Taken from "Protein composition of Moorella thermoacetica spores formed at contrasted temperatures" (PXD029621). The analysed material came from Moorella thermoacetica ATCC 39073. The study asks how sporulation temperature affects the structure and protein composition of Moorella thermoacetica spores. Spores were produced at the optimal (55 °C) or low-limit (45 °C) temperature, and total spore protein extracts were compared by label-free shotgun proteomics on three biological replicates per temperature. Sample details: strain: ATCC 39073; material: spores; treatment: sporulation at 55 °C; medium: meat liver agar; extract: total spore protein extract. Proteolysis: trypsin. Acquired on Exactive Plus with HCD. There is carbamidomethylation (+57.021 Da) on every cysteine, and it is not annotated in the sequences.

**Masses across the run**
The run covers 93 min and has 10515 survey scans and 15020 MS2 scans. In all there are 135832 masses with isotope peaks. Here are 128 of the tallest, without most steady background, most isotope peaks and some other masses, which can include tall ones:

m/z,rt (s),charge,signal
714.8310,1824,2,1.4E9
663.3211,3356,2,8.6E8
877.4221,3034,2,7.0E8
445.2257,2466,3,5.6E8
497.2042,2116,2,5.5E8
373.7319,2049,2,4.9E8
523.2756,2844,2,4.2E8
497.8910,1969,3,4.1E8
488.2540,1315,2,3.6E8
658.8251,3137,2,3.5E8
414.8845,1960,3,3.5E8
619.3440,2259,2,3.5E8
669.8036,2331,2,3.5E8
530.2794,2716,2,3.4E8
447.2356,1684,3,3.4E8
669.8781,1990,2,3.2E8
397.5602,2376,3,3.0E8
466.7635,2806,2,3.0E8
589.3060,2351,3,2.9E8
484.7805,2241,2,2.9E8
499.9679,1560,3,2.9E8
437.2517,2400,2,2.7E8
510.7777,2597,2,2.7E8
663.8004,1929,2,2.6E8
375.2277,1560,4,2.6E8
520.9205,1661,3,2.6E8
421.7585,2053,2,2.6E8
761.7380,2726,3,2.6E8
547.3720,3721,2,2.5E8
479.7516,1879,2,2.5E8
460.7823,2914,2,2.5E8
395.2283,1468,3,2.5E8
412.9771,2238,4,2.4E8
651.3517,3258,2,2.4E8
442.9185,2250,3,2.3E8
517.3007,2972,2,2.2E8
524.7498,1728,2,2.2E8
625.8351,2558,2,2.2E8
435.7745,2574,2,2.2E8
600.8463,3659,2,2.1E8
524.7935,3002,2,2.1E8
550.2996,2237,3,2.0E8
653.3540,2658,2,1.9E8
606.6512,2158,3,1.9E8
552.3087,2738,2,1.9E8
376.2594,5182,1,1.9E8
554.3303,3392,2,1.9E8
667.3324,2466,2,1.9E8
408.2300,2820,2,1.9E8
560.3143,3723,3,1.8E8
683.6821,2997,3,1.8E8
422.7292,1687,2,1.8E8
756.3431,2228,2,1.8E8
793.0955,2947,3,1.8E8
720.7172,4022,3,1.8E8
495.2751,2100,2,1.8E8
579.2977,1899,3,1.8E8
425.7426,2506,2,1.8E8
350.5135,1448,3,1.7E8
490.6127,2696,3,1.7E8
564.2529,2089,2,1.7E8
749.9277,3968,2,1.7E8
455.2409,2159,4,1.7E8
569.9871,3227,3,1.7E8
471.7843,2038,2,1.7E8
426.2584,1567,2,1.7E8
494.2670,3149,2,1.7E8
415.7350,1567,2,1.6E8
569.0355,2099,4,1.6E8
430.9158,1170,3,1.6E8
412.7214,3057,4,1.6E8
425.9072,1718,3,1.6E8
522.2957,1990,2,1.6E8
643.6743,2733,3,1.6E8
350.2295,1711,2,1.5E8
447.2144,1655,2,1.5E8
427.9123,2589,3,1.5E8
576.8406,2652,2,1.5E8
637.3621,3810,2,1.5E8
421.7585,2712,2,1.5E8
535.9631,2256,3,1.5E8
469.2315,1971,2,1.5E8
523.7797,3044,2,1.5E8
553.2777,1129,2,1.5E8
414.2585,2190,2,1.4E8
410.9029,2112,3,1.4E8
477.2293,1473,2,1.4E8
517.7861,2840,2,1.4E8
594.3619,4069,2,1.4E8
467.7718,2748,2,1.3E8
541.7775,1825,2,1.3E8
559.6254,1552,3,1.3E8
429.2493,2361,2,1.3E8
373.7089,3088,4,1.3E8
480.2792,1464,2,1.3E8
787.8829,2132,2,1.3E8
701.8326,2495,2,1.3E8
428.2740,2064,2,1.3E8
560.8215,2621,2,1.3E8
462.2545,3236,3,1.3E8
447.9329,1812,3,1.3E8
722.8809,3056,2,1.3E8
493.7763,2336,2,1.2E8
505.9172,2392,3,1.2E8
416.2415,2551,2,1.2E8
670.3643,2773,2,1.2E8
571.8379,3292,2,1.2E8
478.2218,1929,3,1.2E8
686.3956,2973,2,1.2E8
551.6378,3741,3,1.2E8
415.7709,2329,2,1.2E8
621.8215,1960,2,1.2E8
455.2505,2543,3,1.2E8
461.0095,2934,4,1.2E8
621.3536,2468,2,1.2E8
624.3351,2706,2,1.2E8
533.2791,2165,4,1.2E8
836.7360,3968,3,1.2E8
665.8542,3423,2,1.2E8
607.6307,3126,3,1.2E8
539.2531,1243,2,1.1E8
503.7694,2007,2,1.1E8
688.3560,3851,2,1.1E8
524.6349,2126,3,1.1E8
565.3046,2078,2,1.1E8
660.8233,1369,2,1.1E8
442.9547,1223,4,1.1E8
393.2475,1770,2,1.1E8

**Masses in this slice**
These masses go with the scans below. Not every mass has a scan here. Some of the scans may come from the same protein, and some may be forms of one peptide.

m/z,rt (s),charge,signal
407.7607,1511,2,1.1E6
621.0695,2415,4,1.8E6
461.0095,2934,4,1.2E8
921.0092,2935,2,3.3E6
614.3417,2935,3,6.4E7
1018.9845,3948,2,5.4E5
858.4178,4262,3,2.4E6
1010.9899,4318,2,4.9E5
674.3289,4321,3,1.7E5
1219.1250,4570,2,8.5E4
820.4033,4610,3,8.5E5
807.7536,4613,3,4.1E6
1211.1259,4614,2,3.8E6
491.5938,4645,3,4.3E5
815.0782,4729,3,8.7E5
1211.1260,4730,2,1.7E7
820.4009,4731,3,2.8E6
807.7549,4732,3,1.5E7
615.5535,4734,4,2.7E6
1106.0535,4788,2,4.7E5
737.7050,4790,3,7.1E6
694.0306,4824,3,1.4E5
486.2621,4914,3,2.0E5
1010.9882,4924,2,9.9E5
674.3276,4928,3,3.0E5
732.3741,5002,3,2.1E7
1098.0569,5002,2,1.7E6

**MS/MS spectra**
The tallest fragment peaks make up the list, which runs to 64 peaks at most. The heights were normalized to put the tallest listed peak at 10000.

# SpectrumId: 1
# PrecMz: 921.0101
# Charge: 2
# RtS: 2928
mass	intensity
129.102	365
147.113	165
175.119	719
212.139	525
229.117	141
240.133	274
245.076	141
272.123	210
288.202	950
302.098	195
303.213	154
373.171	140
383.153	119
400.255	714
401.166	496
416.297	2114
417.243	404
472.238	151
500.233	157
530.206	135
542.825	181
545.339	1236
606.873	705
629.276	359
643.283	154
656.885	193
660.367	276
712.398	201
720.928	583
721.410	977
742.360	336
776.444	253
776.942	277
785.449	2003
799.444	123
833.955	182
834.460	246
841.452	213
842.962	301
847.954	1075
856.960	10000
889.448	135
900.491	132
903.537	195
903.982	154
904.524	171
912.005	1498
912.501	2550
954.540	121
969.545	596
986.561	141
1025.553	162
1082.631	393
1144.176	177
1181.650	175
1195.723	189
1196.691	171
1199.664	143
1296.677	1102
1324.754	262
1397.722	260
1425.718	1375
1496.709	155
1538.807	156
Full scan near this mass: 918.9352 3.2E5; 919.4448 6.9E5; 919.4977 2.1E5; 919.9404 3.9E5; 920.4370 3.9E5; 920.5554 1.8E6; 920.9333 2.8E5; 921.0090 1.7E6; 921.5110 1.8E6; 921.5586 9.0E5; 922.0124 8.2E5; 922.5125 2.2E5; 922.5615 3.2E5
Ions assigned: 912.501 parent-NH3^2+, 416.297 y(3), 785.449 y(13)^2+, 912.005 parent-H2O^2+, 1425.718 b(13), 545.339 y(4), 1296.677 b(12), 847.954 b(15)^2+, 606.873 y(10)^2+, 969.545 y(8)-NH3, 720.928 y(12)^2+, 401.166 b(4), 1082.631 y(9)-NH3, 129.102 a(2), 629.276 b(6), 742.360 b(7), 842.962 y(14)^2+, 776.942 y(13)-NH3^2+, 660.367 y(5), 1324.754 y(11)-NH3, 1397.722 a(13), 776.444 y(13)-H2O^2+, 834.460 y(14)-H2O^2+ 13C, 272.123 b(3), 302.098 internal GDE, 1195.723 y(10)-NH3, 833.955 y(14)-H2O^2+, 1181.650 b(11), 147.113 y(1), 1025.553 b(10), 500.233 b(5), 1538.807 b(14), 303.213 y(2), 472.238 a(5), 229.117 internal EV, 245.076 internal DE, 373.171 a(4), 799.444 y(6)-NH3, 383.153 b(4)-H2O
Proposed sequence: VGDEVEIIGLRDEIRK (firm, 99%)
Protein: Elongation factor Tu (tuf, Q2RFP5)

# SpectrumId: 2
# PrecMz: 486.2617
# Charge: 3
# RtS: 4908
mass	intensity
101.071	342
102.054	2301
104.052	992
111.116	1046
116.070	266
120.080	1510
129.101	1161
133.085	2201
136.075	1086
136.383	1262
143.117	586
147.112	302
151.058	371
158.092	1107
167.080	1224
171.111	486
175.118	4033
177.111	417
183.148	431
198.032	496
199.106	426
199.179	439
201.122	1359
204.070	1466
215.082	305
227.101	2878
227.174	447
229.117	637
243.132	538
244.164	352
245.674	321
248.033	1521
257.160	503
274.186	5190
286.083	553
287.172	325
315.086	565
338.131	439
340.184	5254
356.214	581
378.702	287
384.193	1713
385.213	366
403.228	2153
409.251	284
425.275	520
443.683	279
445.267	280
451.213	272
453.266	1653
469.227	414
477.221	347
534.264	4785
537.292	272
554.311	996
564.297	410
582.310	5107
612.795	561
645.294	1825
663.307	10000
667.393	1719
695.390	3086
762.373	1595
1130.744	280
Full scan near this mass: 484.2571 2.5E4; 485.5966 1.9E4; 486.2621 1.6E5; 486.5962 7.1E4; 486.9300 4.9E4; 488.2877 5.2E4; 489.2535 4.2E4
Ions assigned: 663.307 y(5), 340.184 b(3), 274.186 y(2), 582.310 b(5), 534.264 y(4), 175.118 y(1), 695.390 b(6), 227.101 b(2), 102.054 Imm-E, 403.228 y(3), 645.294 y(5)-H2O, 667.393 a(6), 453.266 b(4), 762.373 y(6), 201.122 internal VE-CO, 158.092 y(1)-NH3, 554.311 a(5), 104.052 Imm-M, 229.117 internal VE, 356.214 internal ELL, 243.132 internal EL, 425.275 a(4), 257.160 y(2)-NH3, 227.174 internal LL, 199.179 internal LL-CO, 199.106 a(2), 564.297 b(5)-H2O, 385.213 y(3)-H2O
Proposed sequence: PELLELVEMEVR (firm, 99%)
Protein: Elongation factor Tu (tuf, Q2RFP5)

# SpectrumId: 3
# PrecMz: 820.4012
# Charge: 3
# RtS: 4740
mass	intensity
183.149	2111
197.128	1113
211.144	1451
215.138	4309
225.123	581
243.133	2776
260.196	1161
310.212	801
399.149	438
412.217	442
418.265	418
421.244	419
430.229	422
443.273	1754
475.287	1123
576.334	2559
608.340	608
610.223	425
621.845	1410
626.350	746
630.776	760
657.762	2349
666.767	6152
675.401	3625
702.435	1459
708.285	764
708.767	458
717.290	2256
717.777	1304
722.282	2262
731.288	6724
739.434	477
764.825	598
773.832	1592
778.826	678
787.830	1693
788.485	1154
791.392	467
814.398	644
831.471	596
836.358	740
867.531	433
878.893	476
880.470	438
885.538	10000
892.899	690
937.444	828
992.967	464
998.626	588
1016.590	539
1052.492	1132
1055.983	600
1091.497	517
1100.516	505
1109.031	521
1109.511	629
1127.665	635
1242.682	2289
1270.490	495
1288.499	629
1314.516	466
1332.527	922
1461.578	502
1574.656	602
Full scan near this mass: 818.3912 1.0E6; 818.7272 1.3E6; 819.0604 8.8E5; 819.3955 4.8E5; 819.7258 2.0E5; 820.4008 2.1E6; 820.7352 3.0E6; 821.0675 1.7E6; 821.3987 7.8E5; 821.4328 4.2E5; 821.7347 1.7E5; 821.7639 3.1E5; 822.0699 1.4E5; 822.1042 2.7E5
Ions assigned: 885.538 y(9), 215.138 a(2), 675.401 y(7), 243.133 b(2), 576.334 y(6), 1242.682 y(12), 183.149 internal IP-CO, 443.273 y(9)^2+, 211.144 internal IP, 621.845 y(12)^2+, 260.196 y(2), 788.485 y(8), 1052.492 y(19)^2+, 475.287 y(5), 1332.527 b(11), 937.444 y(17)^2+, 310.212 internal PIV, 814.398 parent-H2O^3+, 1127.665 y(11), 1574.656 b(13), 998.626 y(10), 225.123 b(2)-H2O, 1109.031 y(20)^2+, 1100.516 y(20)-NH3^2+, 1461.578 b(12), 1314.516 b(11)-H2O, 992.967 y(18)-H2O^2+, 399.149 internal PGDE, 867.531 y(9)-H2O, 418.265 y(4)
Proposed sequence: ELLTEYEFPGDEIPIVTGSALK and a calcium ion in place of two protons (+37.947 Da), position not fixed by the fragments (good, 90%)
Protein: Elongation factor Tu (tuf, Q2RFP5)

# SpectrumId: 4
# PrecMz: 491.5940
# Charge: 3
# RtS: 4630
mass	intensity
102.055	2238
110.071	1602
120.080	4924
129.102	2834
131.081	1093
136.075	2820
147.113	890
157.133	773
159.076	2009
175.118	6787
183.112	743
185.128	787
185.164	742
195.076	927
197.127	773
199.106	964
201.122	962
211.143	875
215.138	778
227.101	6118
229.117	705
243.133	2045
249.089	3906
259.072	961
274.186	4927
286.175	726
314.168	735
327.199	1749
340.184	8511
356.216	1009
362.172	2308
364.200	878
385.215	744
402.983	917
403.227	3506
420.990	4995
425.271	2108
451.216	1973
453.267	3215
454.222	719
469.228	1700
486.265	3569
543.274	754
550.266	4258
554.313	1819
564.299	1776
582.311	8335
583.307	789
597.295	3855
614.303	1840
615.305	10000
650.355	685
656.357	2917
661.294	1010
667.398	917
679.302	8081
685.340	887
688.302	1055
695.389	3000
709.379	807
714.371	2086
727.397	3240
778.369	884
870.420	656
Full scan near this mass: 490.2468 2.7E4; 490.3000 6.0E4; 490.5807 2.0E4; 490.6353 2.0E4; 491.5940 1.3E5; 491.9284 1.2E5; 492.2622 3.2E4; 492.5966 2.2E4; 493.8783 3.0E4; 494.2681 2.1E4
Compared with scan 2, this peptide measures about 16.00 Da heavier. The peaks in common include scan 2's b(2), b(3), b(4), b(5), b(6), y(1), y(2) and y(3). Moved by the same mass: that scan's y(4) to 550.266, y(5) to 679.302, y(6) to 778.369.
Ions assigned: 615.305 y(5)-CH4SO, 340.184 b(3), 582.311 b(5), 679.302 y(5), 175.118 y(1), 227.101 b(2), 274.186 y(2), 550.266 y(4), 486.265 y(4)-CH4SO, 403.227 y(3), 453.267 b(4), 695.389 b(6), 102.055 Imm-E, 425.271 a(4), 714.371 y(6)-CH4SO, 243.133 internal EL, 554.313 a(5), 564.299 b(5)-H2O, 661.294 y(5)-H2O, 356.216 internal ELL, 199.106 a(2), 201.122 internal VE-CO, 667.398 a(6), 778.369 y(6), 215.138 internal EL-CO, 385.215 y(3)-H2O, 229.117 internal VE
Proposed sequence: PELLELVEM[Oxidation]EVR (firm, 99%)
Protein: Elongation factor Tu (tuf, Q2RFP5)

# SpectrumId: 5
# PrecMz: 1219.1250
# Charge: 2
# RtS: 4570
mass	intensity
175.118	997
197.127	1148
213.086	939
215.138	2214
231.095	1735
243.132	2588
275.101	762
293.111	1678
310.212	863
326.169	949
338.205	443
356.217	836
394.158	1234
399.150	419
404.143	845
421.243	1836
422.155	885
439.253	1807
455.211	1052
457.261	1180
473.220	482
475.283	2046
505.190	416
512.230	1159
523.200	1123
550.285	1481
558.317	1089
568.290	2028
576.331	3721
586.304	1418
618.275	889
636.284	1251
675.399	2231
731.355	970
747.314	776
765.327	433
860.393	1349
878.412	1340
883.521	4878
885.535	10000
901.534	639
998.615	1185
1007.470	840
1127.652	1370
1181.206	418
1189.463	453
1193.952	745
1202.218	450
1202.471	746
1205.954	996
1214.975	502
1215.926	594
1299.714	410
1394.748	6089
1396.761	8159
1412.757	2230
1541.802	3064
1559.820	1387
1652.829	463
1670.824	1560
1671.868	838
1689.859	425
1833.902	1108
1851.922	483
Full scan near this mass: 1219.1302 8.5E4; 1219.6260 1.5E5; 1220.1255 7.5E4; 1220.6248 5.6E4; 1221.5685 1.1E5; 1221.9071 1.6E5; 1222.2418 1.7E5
Compared with scan 3, this peptide measures about 21.95 Da lighter. Recurring here: scan 3's b(2), y(5), y(6), y(7), y(9), y(10) and y(11).
Ions assigned: 885.535 y(9), 1394.748 y(14)-H2O, 576.331 y(6), 1541.802 y(15)-H2O, 243.132 b(2), 675.399 y(7), 1412.757 y(14), 215.138 a(2), 475.283 y(5), 568.290 b(5)-H2O, 439.253 b(4)-H2O, 231.095 internal TE, 293.111 internal EY, 586.304 b(5), 1559.820 y(15), 1127.652 y(11), 860.393 b(7)-H2O, 878.412 b(7), 394.158 internal TEY, 998.615 y(10), 457.261 b(4), 523.200 internal TEYE, 1833.902 y(17)-H2O, 558.317 y(6)-H2O, 455.211 internal DEIP, 731.355 b(6)-H2O, 213.086 internal TE-H2O, 422.155 internal EYE, 310.212 internal PIV, 404.143 internal EYE-H2O, 1007.470 b(8)-H2O, 356.217 b(3), 275.101 internal EY-H2O, 1851.922 y(17), 338.205 b(3)-H2O, 1299.714 y(13)
Proposed sequence: ELLTEYEFP[Oxidation]GDEIPIVTGSALK (fair, 75%); or none of these (speculative, 25%)
Protein: Elongation factor Tu (tuf, Q2RFP5), if the peptide is right

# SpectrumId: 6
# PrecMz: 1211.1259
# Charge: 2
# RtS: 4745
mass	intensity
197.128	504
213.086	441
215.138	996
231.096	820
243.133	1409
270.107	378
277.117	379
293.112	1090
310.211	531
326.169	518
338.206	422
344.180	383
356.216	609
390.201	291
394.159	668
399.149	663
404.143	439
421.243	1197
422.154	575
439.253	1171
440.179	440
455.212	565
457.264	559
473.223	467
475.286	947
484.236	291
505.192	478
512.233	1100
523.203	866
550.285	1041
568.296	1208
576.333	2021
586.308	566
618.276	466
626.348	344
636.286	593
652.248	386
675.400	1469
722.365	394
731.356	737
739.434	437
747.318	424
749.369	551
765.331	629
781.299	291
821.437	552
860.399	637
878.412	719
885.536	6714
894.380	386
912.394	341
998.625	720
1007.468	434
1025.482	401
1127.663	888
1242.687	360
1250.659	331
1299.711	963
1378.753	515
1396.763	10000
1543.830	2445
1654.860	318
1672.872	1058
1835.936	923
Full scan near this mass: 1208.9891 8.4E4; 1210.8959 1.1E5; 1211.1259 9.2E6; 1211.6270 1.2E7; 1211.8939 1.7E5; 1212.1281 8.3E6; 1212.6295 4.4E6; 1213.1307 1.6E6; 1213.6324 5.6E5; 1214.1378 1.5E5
Relative to scan 3, this peptide measures about 37.94 Da lighter. Shared peaks include scan 3's b(2), y(5), y(6), y(7), y(9), y(10), y(11) and y(12).
Ions assigned: 1396.763 y(14), 885.536 y(9), 1543.830 y(15), 576.333 y(6), 675.400 y(7), 243.133 b(2), 568.296 b(5)-H2O, 439.253 b(4)-H2O, 512.233 internal PGDEI, 293.112 internal EY, 1672.872 y(16), 215.138 a(2), 1299.711 y(13), 475.286 y(5), 1835.936 y(17), 1127.663 y(11), 523.203 internal TEYE, 231.096 internal TE, 731.356 b(6)-H2O, 998.625 y(10), 878.412 b(7), 394.159 internal TEY, 399.149 internal PGDE, 860.399 b(7)-H2O, 356.216 b(3), 422.154 internal EYE, 586.308 b(5), 455.212 internal DEIP, 457.264 b(4), 749.369 b(6), 310.211 internal PIV, 326.169 internal LTE-H2O, 1378.753 y(14)-H2O, 213.086 internal TE-H2O, 440.179 internal YEF, 404.143 internal EYE-H2O, 1007.468 b(8)-H2O, 338.206 b(3)-H2O, 1025.482 b(8), 344.180 internal LTE, 277.117 internal EF, 270.107 internal PGD, 1242.687 y(12), 1654.860 y(16)-H2O
Proposed sequence: ELLTEYEFPGDEIPIVTGSALK (firm, 99%)
Protein: Elongation factor Tu (tuf, Q2RFP5)

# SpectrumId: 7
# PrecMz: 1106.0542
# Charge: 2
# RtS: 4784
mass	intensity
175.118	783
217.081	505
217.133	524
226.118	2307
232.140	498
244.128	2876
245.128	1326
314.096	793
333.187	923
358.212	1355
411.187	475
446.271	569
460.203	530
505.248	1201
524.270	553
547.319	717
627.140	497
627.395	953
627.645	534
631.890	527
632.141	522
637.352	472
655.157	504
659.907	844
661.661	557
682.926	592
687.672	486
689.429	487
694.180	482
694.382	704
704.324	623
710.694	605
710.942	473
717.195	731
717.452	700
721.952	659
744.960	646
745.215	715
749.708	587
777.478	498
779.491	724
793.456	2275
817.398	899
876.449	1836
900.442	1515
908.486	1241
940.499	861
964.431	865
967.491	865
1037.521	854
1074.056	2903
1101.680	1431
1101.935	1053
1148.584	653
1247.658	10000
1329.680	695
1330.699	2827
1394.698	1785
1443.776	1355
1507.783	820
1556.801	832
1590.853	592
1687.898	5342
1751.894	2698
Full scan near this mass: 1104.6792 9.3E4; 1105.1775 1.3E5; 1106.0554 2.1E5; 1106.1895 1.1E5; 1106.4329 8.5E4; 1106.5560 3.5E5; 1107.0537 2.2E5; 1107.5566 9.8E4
Ions assigned: 1247.658 y(11), 1687.898 y(15)-CH4SO, 1074.056 parent-CH4SO^2+, 244.128 internal DK, 1330.699 y(12)-CH4SO, 1751.894 y(15), 793.456 y(7), 876.449 y(15)^2+, 1394.698 y(12), 900.442 b(8)-CH4SO, 358.212 internal PFL, 1443.776 y(13)-CH4SO, 245.128 internal PF, 908.486 y(8), 505.248 internal PFLM[Oxidation], 333.187 y(3), 817.398 b(7), 964.431 b(8), 940.499 y(16)^2+, 1037.521 y(9), 1507.783 y(13), 314.096 b(3)-H2O, 175.118 y(1), 547.319 y(5), 694.382 y(6), 704.324 b(6), 1590.853 y(14)-CH4SO, 446.271 y(4), 460.203 b(4), 217.133 internal PF-CO, 217.081 b(2), 232.140 y(2)
Proposed sequence: DTDKPFLM[Oxidation]PIEDVFTITGR (firm, 99%)
Protein: Elongation factor Tu (tuf, Q2RFP5)

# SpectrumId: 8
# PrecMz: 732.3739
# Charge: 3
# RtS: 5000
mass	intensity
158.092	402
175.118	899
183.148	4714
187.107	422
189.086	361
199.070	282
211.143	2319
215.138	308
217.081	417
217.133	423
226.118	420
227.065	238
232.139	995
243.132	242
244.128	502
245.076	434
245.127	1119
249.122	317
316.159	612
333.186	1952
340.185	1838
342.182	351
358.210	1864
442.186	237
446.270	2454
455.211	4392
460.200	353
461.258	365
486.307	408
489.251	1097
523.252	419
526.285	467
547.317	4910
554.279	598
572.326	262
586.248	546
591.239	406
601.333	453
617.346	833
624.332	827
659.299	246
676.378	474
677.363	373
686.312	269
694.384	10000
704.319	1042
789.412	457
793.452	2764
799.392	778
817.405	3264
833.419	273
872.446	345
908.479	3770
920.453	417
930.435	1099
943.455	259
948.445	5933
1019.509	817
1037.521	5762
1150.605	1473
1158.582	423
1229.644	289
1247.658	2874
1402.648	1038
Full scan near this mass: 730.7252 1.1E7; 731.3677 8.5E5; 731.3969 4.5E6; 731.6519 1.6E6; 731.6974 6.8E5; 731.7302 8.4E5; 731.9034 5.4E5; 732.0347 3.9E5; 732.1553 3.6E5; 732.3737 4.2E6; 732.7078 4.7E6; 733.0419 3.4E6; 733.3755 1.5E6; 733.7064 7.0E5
Compared with scan 7, the neutral mass is about 15.99 Da lighter. Recurring here: that scan's y(3), y(4), y(5), y(6), y(7), y(8), y(9) and y(11). Moved by the same mass: scan 7's b(8) to 948.445.
Ions assigned: 694.384 y(6), 948.445 b(8), 1037.521 y(9), 547.317 y(5), 183.148 internal PI-CO, 455.211 internal PIED, 908.479 y(8), 817.405 b(7), 1247.658 y(11), 793.452 y(7), 446.270 y(4), 211.143 internal PI, 333.186 y(3), 358.210 internal PFL, 340.185 internal PIE, 1150.605 y(10), 245.127 internal PF, 930.435 b(8)-H2O, 489.251 internal PFLM, 704.319 b(6), 1402.648 b(12), 232.139 y(2), 175.118 y(1), 624.332 y(11)^2+, 1019.509 y(9)-H2O, 799.392 b(7)-H2O, 316.159 y(3)-NH3, 554.279 internal PIEDV, 244.128 internal DK, 676.378 y(6)-H2O, 789.412 a(7), 245.076 internal ED, 217.133 internal PF-CO, 1158.582 b(10), 523.252 b(9)^2+, 920.453 a(8), 217.081 b(2), 486.307 internal KPFL, 158.092 y(1)-NH3, 677.363 y(6)-NH3, 189.086 a(2), 460.200 b(4), 342.182 internal LMP, 249.122 internal FT, 215.138 internal TI, 1229.644 y(11)-H2O, 199.070 b(2)-H2O, 686.312 b(6)-H2O, 243.132 internal IE, 227.065 internal ED-H2O, 442.186 b(4)-H2O
Proposed sequence: DTDKPFLMPIEDVFTITGR (firm, 99%)
Protein: Elongation factor Tu (tuf, Q2RFP5)

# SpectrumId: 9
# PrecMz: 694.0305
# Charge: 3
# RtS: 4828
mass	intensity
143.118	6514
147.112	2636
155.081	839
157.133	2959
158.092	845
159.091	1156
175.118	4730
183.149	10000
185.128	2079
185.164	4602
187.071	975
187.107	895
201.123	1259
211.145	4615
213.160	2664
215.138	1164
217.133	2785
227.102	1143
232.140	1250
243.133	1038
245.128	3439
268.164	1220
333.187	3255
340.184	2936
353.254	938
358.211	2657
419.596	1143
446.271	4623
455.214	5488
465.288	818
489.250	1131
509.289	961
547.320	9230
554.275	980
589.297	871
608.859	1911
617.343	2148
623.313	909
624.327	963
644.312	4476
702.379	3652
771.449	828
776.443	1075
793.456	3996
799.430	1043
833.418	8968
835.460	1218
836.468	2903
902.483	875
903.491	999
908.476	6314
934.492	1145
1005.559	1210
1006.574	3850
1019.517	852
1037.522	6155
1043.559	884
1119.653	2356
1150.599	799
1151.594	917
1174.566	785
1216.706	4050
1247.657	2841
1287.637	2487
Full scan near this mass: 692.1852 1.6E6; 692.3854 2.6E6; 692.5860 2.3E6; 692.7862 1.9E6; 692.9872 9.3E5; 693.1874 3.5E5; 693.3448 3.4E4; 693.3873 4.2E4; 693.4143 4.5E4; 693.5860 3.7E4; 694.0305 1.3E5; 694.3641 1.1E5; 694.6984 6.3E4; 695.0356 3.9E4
Compared with scan 8, this peptide measures about 115.03 Da lighter. The peaks in common include scan 8's y(4), y(5), y(7), y(8), y(9), y(10), y(11) and y(11)^2+. Moved by the same mass: scan 8's b(6) to 589.297 (b(5) here), b(7) to 702.379 (b(6) here), b(8) to 833.418 (b(7) here), b(10) to 1043.559 (b(9) here), b(12) to 1287.637 (b(11) here).
Ions assigned: 183.149 internal PI-CO, 547.320 y(5), 833.418 b(7), 908.476 y(8), 1037.522 y(9), 455.214 internal PIED, 175.118 y(1), 446.271 y(4), 211.145 internal PI, 644.312 b(11)^2+, 793.456 y(7), 702.379 b(6), 245.128 internal PF, 333.187 y(3), 340.184 internal PIE, 1247.657 y(11), 217.133 internal PF-CO, 358.211 internal PFL, 1287.637 b(11), 232.140 y(2), 215.138 internal TI, 489.250 internal PFLM, 243.133 internal IE, 624.327 y(11)^2+, 1151.594 y(10) 13C, 1043.559 b(9), 589.297 b(5), 1019.517 y(9)-H2O, 158.092 y(1)-NH3, 1150.599 y(10)
Proposed sequence: TDKPFLMPIEDVFTITGR (firm, 99%)
Protein: Elongation factor Tu (tuf, Q2RFP5)

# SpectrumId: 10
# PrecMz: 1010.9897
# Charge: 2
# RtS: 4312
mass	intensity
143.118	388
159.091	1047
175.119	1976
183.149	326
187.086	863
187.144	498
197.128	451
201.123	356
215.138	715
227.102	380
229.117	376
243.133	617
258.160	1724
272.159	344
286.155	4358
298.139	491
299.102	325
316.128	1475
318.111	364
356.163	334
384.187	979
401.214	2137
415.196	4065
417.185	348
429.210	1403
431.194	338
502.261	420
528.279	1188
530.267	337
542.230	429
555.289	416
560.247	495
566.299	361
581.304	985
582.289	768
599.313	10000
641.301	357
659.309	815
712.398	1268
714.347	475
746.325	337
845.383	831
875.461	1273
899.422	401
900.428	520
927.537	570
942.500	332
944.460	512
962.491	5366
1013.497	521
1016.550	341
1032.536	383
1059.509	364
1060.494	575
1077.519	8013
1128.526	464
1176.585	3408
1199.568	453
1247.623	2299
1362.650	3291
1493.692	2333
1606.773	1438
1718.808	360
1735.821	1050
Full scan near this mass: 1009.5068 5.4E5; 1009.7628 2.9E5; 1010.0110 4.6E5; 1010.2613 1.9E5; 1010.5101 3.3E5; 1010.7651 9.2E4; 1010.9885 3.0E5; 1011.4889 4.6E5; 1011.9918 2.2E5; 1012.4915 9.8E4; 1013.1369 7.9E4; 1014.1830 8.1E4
Ions assigned: 599.313 y(5), 1077.519 y(9), 962.491 y(8), 286.155 b(2), 415.196 b(3), 1176.585 y(10), 1362.650 y(12), 1493.692 y(13), 1247.623 y(11), 401.214 y(3), 175.119 y(1), 258.160 a(2), 316.128 internal WE, 1606.773 y(14), 429.210 internal WEL, 875.461 y(7), 712.398 y(6), 528.279 b(4), 1735.821 y(15), 159.091 Imm-W, 581.304 y(5)-H2O, 384.187 y(3)-NH3, 845.383 b(7), 582.289 y(5)-NH3, 215.138 internal EL-CO, 243.133 internal EL, 1060.494 y(9)-NH3, 944.460 b(8), 502.261 y(4), 227.102 internal PE, 1059.509 y(9)-H2O, 318.111 internal MDA, 431.194 internal LMDA
Proposed sequence: VWELMDAVDSYIPTPER (firm, 99%)
Protein: Elongation factor Tu (tuf, Q2RFP5)

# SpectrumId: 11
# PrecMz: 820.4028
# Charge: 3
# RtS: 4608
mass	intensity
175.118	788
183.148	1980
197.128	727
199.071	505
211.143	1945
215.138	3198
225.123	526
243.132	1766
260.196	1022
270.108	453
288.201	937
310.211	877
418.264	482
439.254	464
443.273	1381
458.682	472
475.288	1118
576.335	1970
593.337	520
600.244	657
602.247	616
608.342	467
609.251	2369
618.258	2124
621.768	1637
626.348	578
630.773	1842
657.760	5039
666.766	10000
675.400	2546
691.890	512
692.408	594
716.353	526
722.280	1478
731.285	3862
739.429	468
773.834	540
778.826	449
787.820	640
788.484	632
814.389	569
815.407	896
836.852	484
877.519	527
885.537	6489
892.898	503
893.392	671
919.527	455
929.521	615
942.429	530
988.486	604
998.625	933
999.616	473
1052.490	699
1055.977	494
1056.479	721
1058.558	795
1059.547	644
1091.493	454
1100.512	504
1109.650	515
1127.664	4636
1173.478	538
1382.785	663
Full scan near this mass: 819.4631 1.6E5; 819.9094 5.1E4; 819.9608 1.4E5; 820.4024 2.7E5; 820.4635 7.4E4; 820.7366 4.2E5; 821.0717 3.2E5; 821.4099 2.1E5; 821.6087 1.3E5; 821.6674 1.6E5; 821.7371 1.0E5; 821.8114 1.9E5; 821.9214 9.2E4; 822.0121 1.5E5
The same precursor as scan 3, but 2 min earlier. Recurring here: that scan's y(6), y(7), y(8), y(9), y(9)^2+, y(10), y(11) and y(19)^2+.
Ions assigned: 885.537 y(9), 1127.664 y(11), 215.138 a(2), 675.400 y(7), 576.335 y(6), 243.132 b(2), 443.273 y(9)^2+, 475.288 y(5), 260.196 y(2), 998.625 y(10), 310.211 internal PIV, 1052.490 y(19)^2+, 788.484 y(8), 814.389 parent-H2O^3+, 225.123 b(2)-H2O, 1109.650 y(11)-H2O, 1100.512 y(20)-NH3^2+, 418.264 y(4), 439.254 b(4)-H2O, 270.108 internal PGD
Proposed sequence: ELLTEYEFPGDEIPIVTGSALK + a calcium ion in place of two protons (+37.947 Da) (site open) (good, 90%)
Protein: Elongation factor Tu (tuf, Q2RFP5)

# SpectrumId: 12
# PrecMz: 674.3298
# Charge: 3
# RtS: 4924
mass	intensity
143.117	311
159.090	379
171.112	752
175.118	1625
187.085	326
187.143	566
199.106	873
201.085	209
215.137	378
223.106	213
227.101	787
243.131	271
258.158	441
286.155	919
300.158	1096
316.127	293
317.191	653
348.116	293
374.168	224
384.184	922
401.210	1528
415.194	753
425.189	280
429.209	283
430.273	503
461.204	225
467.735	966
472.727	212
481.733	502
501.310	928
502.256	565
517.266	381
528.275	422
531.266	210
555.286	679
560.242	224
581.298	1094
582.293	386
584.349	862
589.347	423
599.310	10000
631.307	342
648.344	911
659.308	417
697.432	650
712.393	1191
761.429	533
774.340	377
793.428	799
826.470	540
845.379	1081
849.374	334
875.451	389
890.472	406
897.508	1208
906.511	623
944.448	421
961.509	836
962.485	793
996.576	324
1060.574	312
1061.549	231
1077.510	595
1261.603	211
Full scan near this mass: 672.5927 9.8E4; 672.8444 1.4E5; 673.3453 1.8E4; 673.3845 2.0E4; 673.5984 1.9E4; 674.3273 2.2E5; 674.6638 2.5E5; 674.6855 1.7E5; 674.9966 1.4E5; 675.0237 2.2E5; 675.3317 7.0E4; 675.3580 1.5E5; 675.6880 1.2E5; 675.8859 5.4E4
Same neutral mass as scan 10, at another charge, but 10 min later. The peaks in common include scan 10's y(1), y(3), y(4), y(5), y(6), y(7), y(8) and y(9).
Ions assigned: 599.310 y(5), 175.118 y(1), 401.210 y(3), 712.393 y(6), 300.158 y(5)^2+, 581.298 y(5)-H2O, 845.379 b(7), 384.184 y(3)-NH3, 286.155 b(2), 199.106 internal PT, 962.485 y(8), 415.194 b(3), 171.112 internal AV, 1077.510 y(9), 502.256 y(4), 258.158 a(2), 528.275 b(4), 944.448 b(8), 875.451 y(7), 159.090 Imm-W, 215.137 internal EL-CO, 774.340 b(6), 143.117 internal AV-CO, 316.127 internal WE, 429.209 internal WEL, 243.131 internal EL
Proposed sequence: VWELMDAVDSYIPTPER (firm, 99%)
Protein: Elongation factor Tu (tuf, Q2RFP5)
Probable co-eluting peptide: PEFKAM[Oxidation]ELVAELM[Oxidation]AIAAR, charge 3, m/z 674.69; its peaks: 227.101 b(2), 317.191 y(3), 374.168 b(3), 430.273 y(4), 501.310 y(5), 648.344 y(6), 761.429 y(7), 849.374 b(7), 890.472 y(8), 961.509 y(9), 1060.574 y(10), 1261.603 b(11)

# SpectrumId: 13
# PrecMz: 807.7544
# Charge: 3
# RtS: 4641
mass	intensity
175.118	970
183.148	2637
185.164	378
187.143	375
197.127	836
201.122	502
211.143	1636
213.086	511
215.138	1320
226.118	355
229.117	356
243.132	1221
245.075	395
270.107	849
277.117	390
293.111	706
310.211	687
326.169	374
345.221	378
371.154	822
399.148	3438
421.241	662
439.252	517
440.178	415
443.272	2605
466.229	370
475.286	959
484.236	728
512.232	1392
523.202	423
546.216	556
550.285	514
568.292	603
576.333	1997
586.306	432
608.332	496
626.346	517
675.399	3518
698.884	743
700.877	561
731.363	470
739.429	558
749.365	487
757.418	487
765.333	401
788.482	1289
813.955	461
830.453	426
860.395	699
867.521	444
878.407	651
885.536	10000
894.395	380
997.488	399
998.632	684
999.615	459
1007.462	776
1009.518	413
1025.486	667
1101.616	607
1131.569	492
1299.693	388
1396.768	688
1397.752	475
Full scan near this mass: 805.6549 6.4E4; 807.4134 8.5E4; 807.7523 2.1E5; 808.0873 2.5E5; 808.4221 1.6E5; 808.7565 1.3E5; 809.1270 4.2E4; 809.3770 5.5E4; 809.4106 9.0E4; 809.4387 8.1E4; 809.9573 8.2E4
The same neutral mass as scan 6, at another charge, but 2 min earlier. The peaks in common include that scan's b(7), b(8), y(5), y(6), y(7), y(9), y(10) and y(14).
Ions assigned: 885.536 y(9), 675.399 y(7), 399.148 internal PGDE, 183.148 internal IP-CO, 443.272 y(9)^2+, 576.333 y(6), 211.143 internal IP, 512.232 internal PGDEI, 215.138 a(2), 788.482 y(8), 243.132 b(2), 475.286 y(5), 270.107 internal PGD, 1007.462 b(8)-H2O, 698.884 y(14)^2+, 293.111 internal EY, 860.395 b(7)-H2O, 1396.768 y(14), 310.211 internal PIV, 998.632 y(10), 1025.486 b(8), 878.407 b(7), 568.292 b(5)-H2O, 439.252 b(4)-H2O, 201.122 y(4)-NH3^2+, 749.365 b(6), 731.363 b(6)-H2O, 867.521 y(9)-H2O, 586.306 b(5), 523.202 internal TEYE, 440.178 internal YEF, 997.488 a(8), 245.075 internal DE, 277.117 internal EF
Proposed sequence: ELLTEYEFPGDEIPIVTGSALK (firm, 99%)
Protein: Elongation factor Tu (tuf, Q2RFP5)

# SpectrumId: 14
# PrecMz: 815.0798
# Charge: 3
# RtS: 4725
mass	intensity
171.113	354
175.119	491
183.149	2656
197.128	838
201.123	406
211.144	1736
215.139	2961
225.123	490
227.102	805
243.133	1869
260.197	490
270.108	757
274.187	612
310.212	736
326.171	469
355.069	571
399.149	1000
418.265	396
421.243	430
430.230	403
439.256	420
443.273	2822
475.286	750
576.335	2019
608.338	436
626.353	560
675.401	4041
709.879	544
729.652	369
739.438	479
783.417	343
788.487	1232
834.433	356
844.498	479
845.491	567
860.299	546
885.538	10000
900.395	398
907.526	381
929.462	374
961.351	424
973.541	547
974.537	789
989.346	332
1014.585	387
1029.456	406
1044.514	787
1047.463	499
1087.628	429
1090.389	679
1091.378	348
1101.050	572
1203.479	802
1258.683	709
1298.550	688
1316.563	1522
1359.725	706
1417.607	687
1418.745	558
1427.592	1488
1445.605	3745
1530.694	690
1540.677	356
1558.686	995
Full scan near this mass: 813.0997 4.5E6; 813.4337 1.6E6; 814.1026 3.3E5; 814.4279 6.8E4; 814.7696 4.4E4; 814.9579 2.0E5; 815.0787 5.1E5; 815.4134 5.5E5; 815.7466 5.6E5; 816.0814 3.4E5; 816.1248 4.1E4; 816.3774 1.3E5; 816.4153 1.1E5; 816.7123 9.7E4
Compared with scan 13, the neutral mass is about 21.98 Da heavier. Shared peaks include scan 13's b(2), y(5), y(6), y(7), y(8), y(9) and y(9)^2+. Moved by the same mass, divided by the ion's charge: that scan's y(14) to 1418.745, y(14)^2+ to 709.879.
Ions assigned: 885.538 y(9), 675.401 y(7), 1445.605 b(12), 215.139 a(2), 443.273 y(9)^2+, 183.149 internal IP-CO, 576.335 y(6), 243.133 b(2), 211.144 internal IP, 1316.563 b(11), 1427.592 b(12)-H2O, 788.487 y(8), 1558.686 b(13), 1044.514 y(19)^2+, 475.286 y(5), 310.212 internal PIV, 1530.694 a(13), 1298.550 b(11)-H2O, 1417.607 a(12), 1101.050 y(20)^2+, 1418.745 y(14), 709.879 y(14)^2+, 225.123 b(2)-H2O, 260.197 y(2), 439.256 b(4)-H2O, 201.123 y(4)-NH3^2+, 418.265 y(4), 929.462 y(17)^2+, 1540.677 b(13)-H2O, 783.417 y(15)^2+
Proposed sequence: ELLTEYEFPGDEIPIVTGSALK plus a sodium ion in place of a proton (+21.982 Da), site not determined (good, 90%)
Protein: Elongation factor Tu (tuf, Q2RFP5)

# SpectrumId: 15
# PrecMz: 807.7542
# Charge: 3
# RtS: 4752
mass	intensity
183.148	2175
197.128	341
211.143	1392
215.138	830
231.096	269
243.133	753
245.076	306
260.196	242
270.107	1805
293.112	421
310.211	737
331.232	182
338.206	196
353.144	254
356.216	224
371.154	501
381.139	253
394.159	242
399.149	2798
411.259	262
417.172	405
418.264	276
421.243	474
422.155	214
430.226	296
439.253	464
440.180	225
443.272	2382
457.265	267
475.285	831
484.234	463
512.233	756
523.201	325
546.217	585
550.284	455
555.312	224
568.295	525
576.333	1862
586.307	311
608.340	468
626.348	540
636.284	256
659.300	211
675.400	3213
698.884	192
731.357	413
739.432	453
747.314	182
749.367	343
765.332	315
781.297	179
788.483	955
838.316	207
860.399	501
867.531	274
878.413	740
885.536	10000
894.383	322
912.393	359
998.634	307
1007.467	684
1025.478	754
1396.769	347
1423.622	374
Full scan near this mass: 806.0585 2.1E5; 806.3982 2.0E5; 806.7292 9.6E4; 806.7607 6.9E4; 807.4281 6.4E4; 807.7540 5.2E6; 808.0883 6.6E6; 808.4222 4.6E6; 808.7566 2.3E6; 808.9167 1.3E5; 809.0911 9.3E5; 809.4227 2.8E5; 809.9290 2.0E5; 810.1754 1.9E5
Same precursor as scan 13, but 2 min later. The peaks in common include that scan's y(5), y(6), y(7), y(8), y(9), y(9)^2+, y(14) and y(14)^2+.
Ions assigned: 885.536 y(9), 675.400 y(7), 399.149 internal PGDE, 443.272 y(9)^2+, 183.148 internal IP-CO, 576.333 y(6), 270.107 internal PGD, 211.143 internal IP, 788.483 y(8), 475.285 y(5), 215.138 a(2), 512.233 internal PGDEI, 1025.478 b(8), 243.133 b(2), 878.413 b(7), 310.211 internal PIV, 1007.467 b(8)-H2O, 568.295 b(5)-H2O, 860.399 b(7)-H2O, 439.253 b(4)-H2O, 293.112 internal EY, 731.357 b(6)-H2O, 417.172 internal FPGD, 1423.622 b(12), 1396.769 y(14), 749.367 b(6), 523.201 internal TEYE, 586.307 b(5), 245.076 internal DE, 418.264 y(4), 867.531 y(9)-H2O, 231.096 internal TE, 457.265 b(4), 411.259 internal PIVT, 260.196 y(2), 394.159 internal TEY, 440.180 internal YEF, 555.312 internal PIVTGS, 356.216 b(3), 422.155 internal EYE, 338.206 y(7)^2+, 698.884 y(14)^2+, 331.232 y(3)
Proposed sequence: ELLTEYEFPGDEIPIVTGSALK (firm, 99%)
Protein: Elongation factor Tu (tuf, Q2RFP5)

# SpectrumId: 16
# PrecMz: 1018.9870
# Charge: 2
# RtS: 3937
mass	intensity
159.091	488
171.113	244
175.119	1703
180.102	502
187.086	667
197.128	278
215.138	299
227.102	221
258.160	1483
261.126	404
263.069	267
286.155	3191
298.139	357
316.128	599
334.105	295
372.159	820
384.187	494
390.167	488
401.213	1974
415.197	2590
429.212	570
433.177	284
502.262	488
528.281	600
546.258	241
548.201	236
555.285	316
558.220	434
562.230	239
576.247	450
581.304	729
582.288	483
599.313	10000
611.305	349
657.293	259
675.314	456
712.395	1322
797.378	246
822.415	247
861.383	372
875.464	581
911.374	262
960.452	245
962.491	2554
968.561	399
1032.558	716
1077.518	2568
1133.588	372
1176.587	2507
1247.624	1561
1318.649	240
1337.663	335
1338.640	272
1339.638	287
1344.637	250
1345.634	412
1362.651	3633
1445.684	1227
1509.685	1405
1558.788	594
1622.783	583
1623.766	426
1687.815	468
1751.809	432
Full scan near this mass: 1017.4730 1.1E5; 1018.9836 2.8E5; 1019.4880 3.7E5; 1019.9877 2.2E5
Against scan 12, the neutral mass is about 15.99 Da heavier. The peaks in common include scan 12's y(1), y(3), y(4), y(5), y(6), y(7), y(8) and y(9). Moved by the same mass: scan 12's b(7) to 861.383, b(8) to 960.452.
Ions assigned: 599.313 y(5), 1362.651 y(12), 286.155 b(2), 415.197 b(3), 1077.518 y(9), 962.491 y(8), 1176.587 y(10), 401.213 y(3), 175.119 y(1), 1247.624 y(11), 258.160 a(2), 1509.685 y(13), 712.395 y(6), 1445.684 y(13)-CH4SO, 372.159 internal ELM[Oxidation]-H2O, 581.304 y(5)-H2O, 528.281 b(4), 316.128 internal WE, 1622.783 y(14), 875.464 y(7), 429.212 internal WEL, 384.187 y(3)-NH3, 390.167 internal ELM[Oxidation], 502.262 y(4), 159.091 Imm-W, 582.288 y(5)-NH3, 1687.815 y(15)-CH4SO, 675.314 b(5), 576.247 internal WELM[Oxidation], 1751.809 y(15), 1345.634 y(12)-NH3, 261.126 internal LM[Oxidation], 861.383 b(7), 334.105 internal M[Oxidation]DA, 433.177 internal M[Oxidation]DAV, 263.069 internal M[Oxidation]D, 1344.637 y(12)-H2O, 797.378 b(7)-CH4SO, 960.452 b(8), 171.113 internal AV, 227.102 internal PE
Proposed sequence: VWELM[Oxidation]DAVDSYIPTPER (firm, 99%)
Protein: Elongation factor Tu (tuf, Q2RFP5)

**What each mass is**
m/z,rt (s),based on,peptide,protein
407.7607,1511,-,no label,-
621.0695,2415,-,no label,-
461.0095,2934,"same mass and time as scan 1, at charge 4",VGDEVEIIGLRDEIRK,tuf
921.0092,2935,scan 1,VGDEVEIIGLRDEIRK,tuf
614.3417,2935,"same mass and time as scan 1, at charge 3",VGDEVEIIGLRDEIRK,tuf
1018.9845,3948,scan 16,VWELM[Oxidation]DAVDSYIPTPER,tuf
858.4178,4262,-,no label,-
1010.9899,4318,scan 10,VWELMDAVDSYIPTPER,tuf
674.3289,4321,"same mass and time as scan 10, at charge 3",VWELMDAVDSYIPTPER,tuf
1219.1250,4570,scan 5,ELLTEYEFP[Oxidation]GDEIPIVTGSALK (uncertain),"tuf, if the peptide is right"
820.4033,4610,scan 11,ELLTEYEFPGDEIPIVTGSALK with a calcium ion in place of two protons (+37.947 Da); the site is not settled,tuf
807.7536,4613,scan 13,ELLTEYEFPGDEIPIVTGSALK,tuf
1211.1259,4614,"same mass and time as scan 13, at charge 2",ELLTEYEFPGDEIPIVTGSALK,tuf
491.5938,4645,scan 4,PELLELVEM[Oxidation]EVR,tuf
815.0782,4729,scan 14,ELLTEYEFPGDEIPIVTGSALK with a sodium ion in place of a proton (+21.982 Da); the site is not settled,tuf
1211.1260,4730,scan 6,ELLTEYEFPGDEIPIVTGSALK,tuf
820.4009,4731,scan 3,"ELLTEYEFPGDEIPIVTGSALK, carrying a calcium ion in place of two protons (+37.947 Da) at an undetermined site",tuf
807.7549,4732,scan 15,ELLTEYEFPGDEIPIVTGSALK,tuf
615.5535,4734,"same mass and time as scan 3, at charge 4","ELLTEYEFPGDEIPIVTGSALK, carrying a calcium ion in place of two protons (+37.947 Da) at an undetermined site",tuf
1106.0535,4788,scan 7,DTDKPFLM[Oxidation]PIEDVFTITGR,tuf
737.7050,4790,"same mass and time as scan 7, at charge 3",DTDKPFLM[Oxidation]PIEDVFTITGR,tuf
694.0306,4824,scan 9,TDKPFLMPIEDVFTITGR,tuf
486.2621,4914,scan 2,PELLELVEMEVR,tuf
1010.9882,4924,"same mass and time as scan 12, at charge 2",VWELMDAVDSYIPTPER,tuf
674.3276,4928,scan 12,VWELMDAVDSYIPTPER,tuf
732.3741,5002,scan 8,DTDKPFLMPIEDVFTITGR,tuf
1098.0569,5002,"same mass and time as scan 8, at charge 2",DTDKPFLMPIEDVFTITGR,tuf

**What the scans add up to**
- Scans 1, 2, 3, 4, 6, 7, 8, 9, 10, 11, 12, 13, 14, 15 and 16: 6 peptides of Elongation factor Tu (tuf, Q2RFP5). These scans cover residues 144-177, 194-229 and 244-259 of its 400 residues. Scan 5 may belong here too.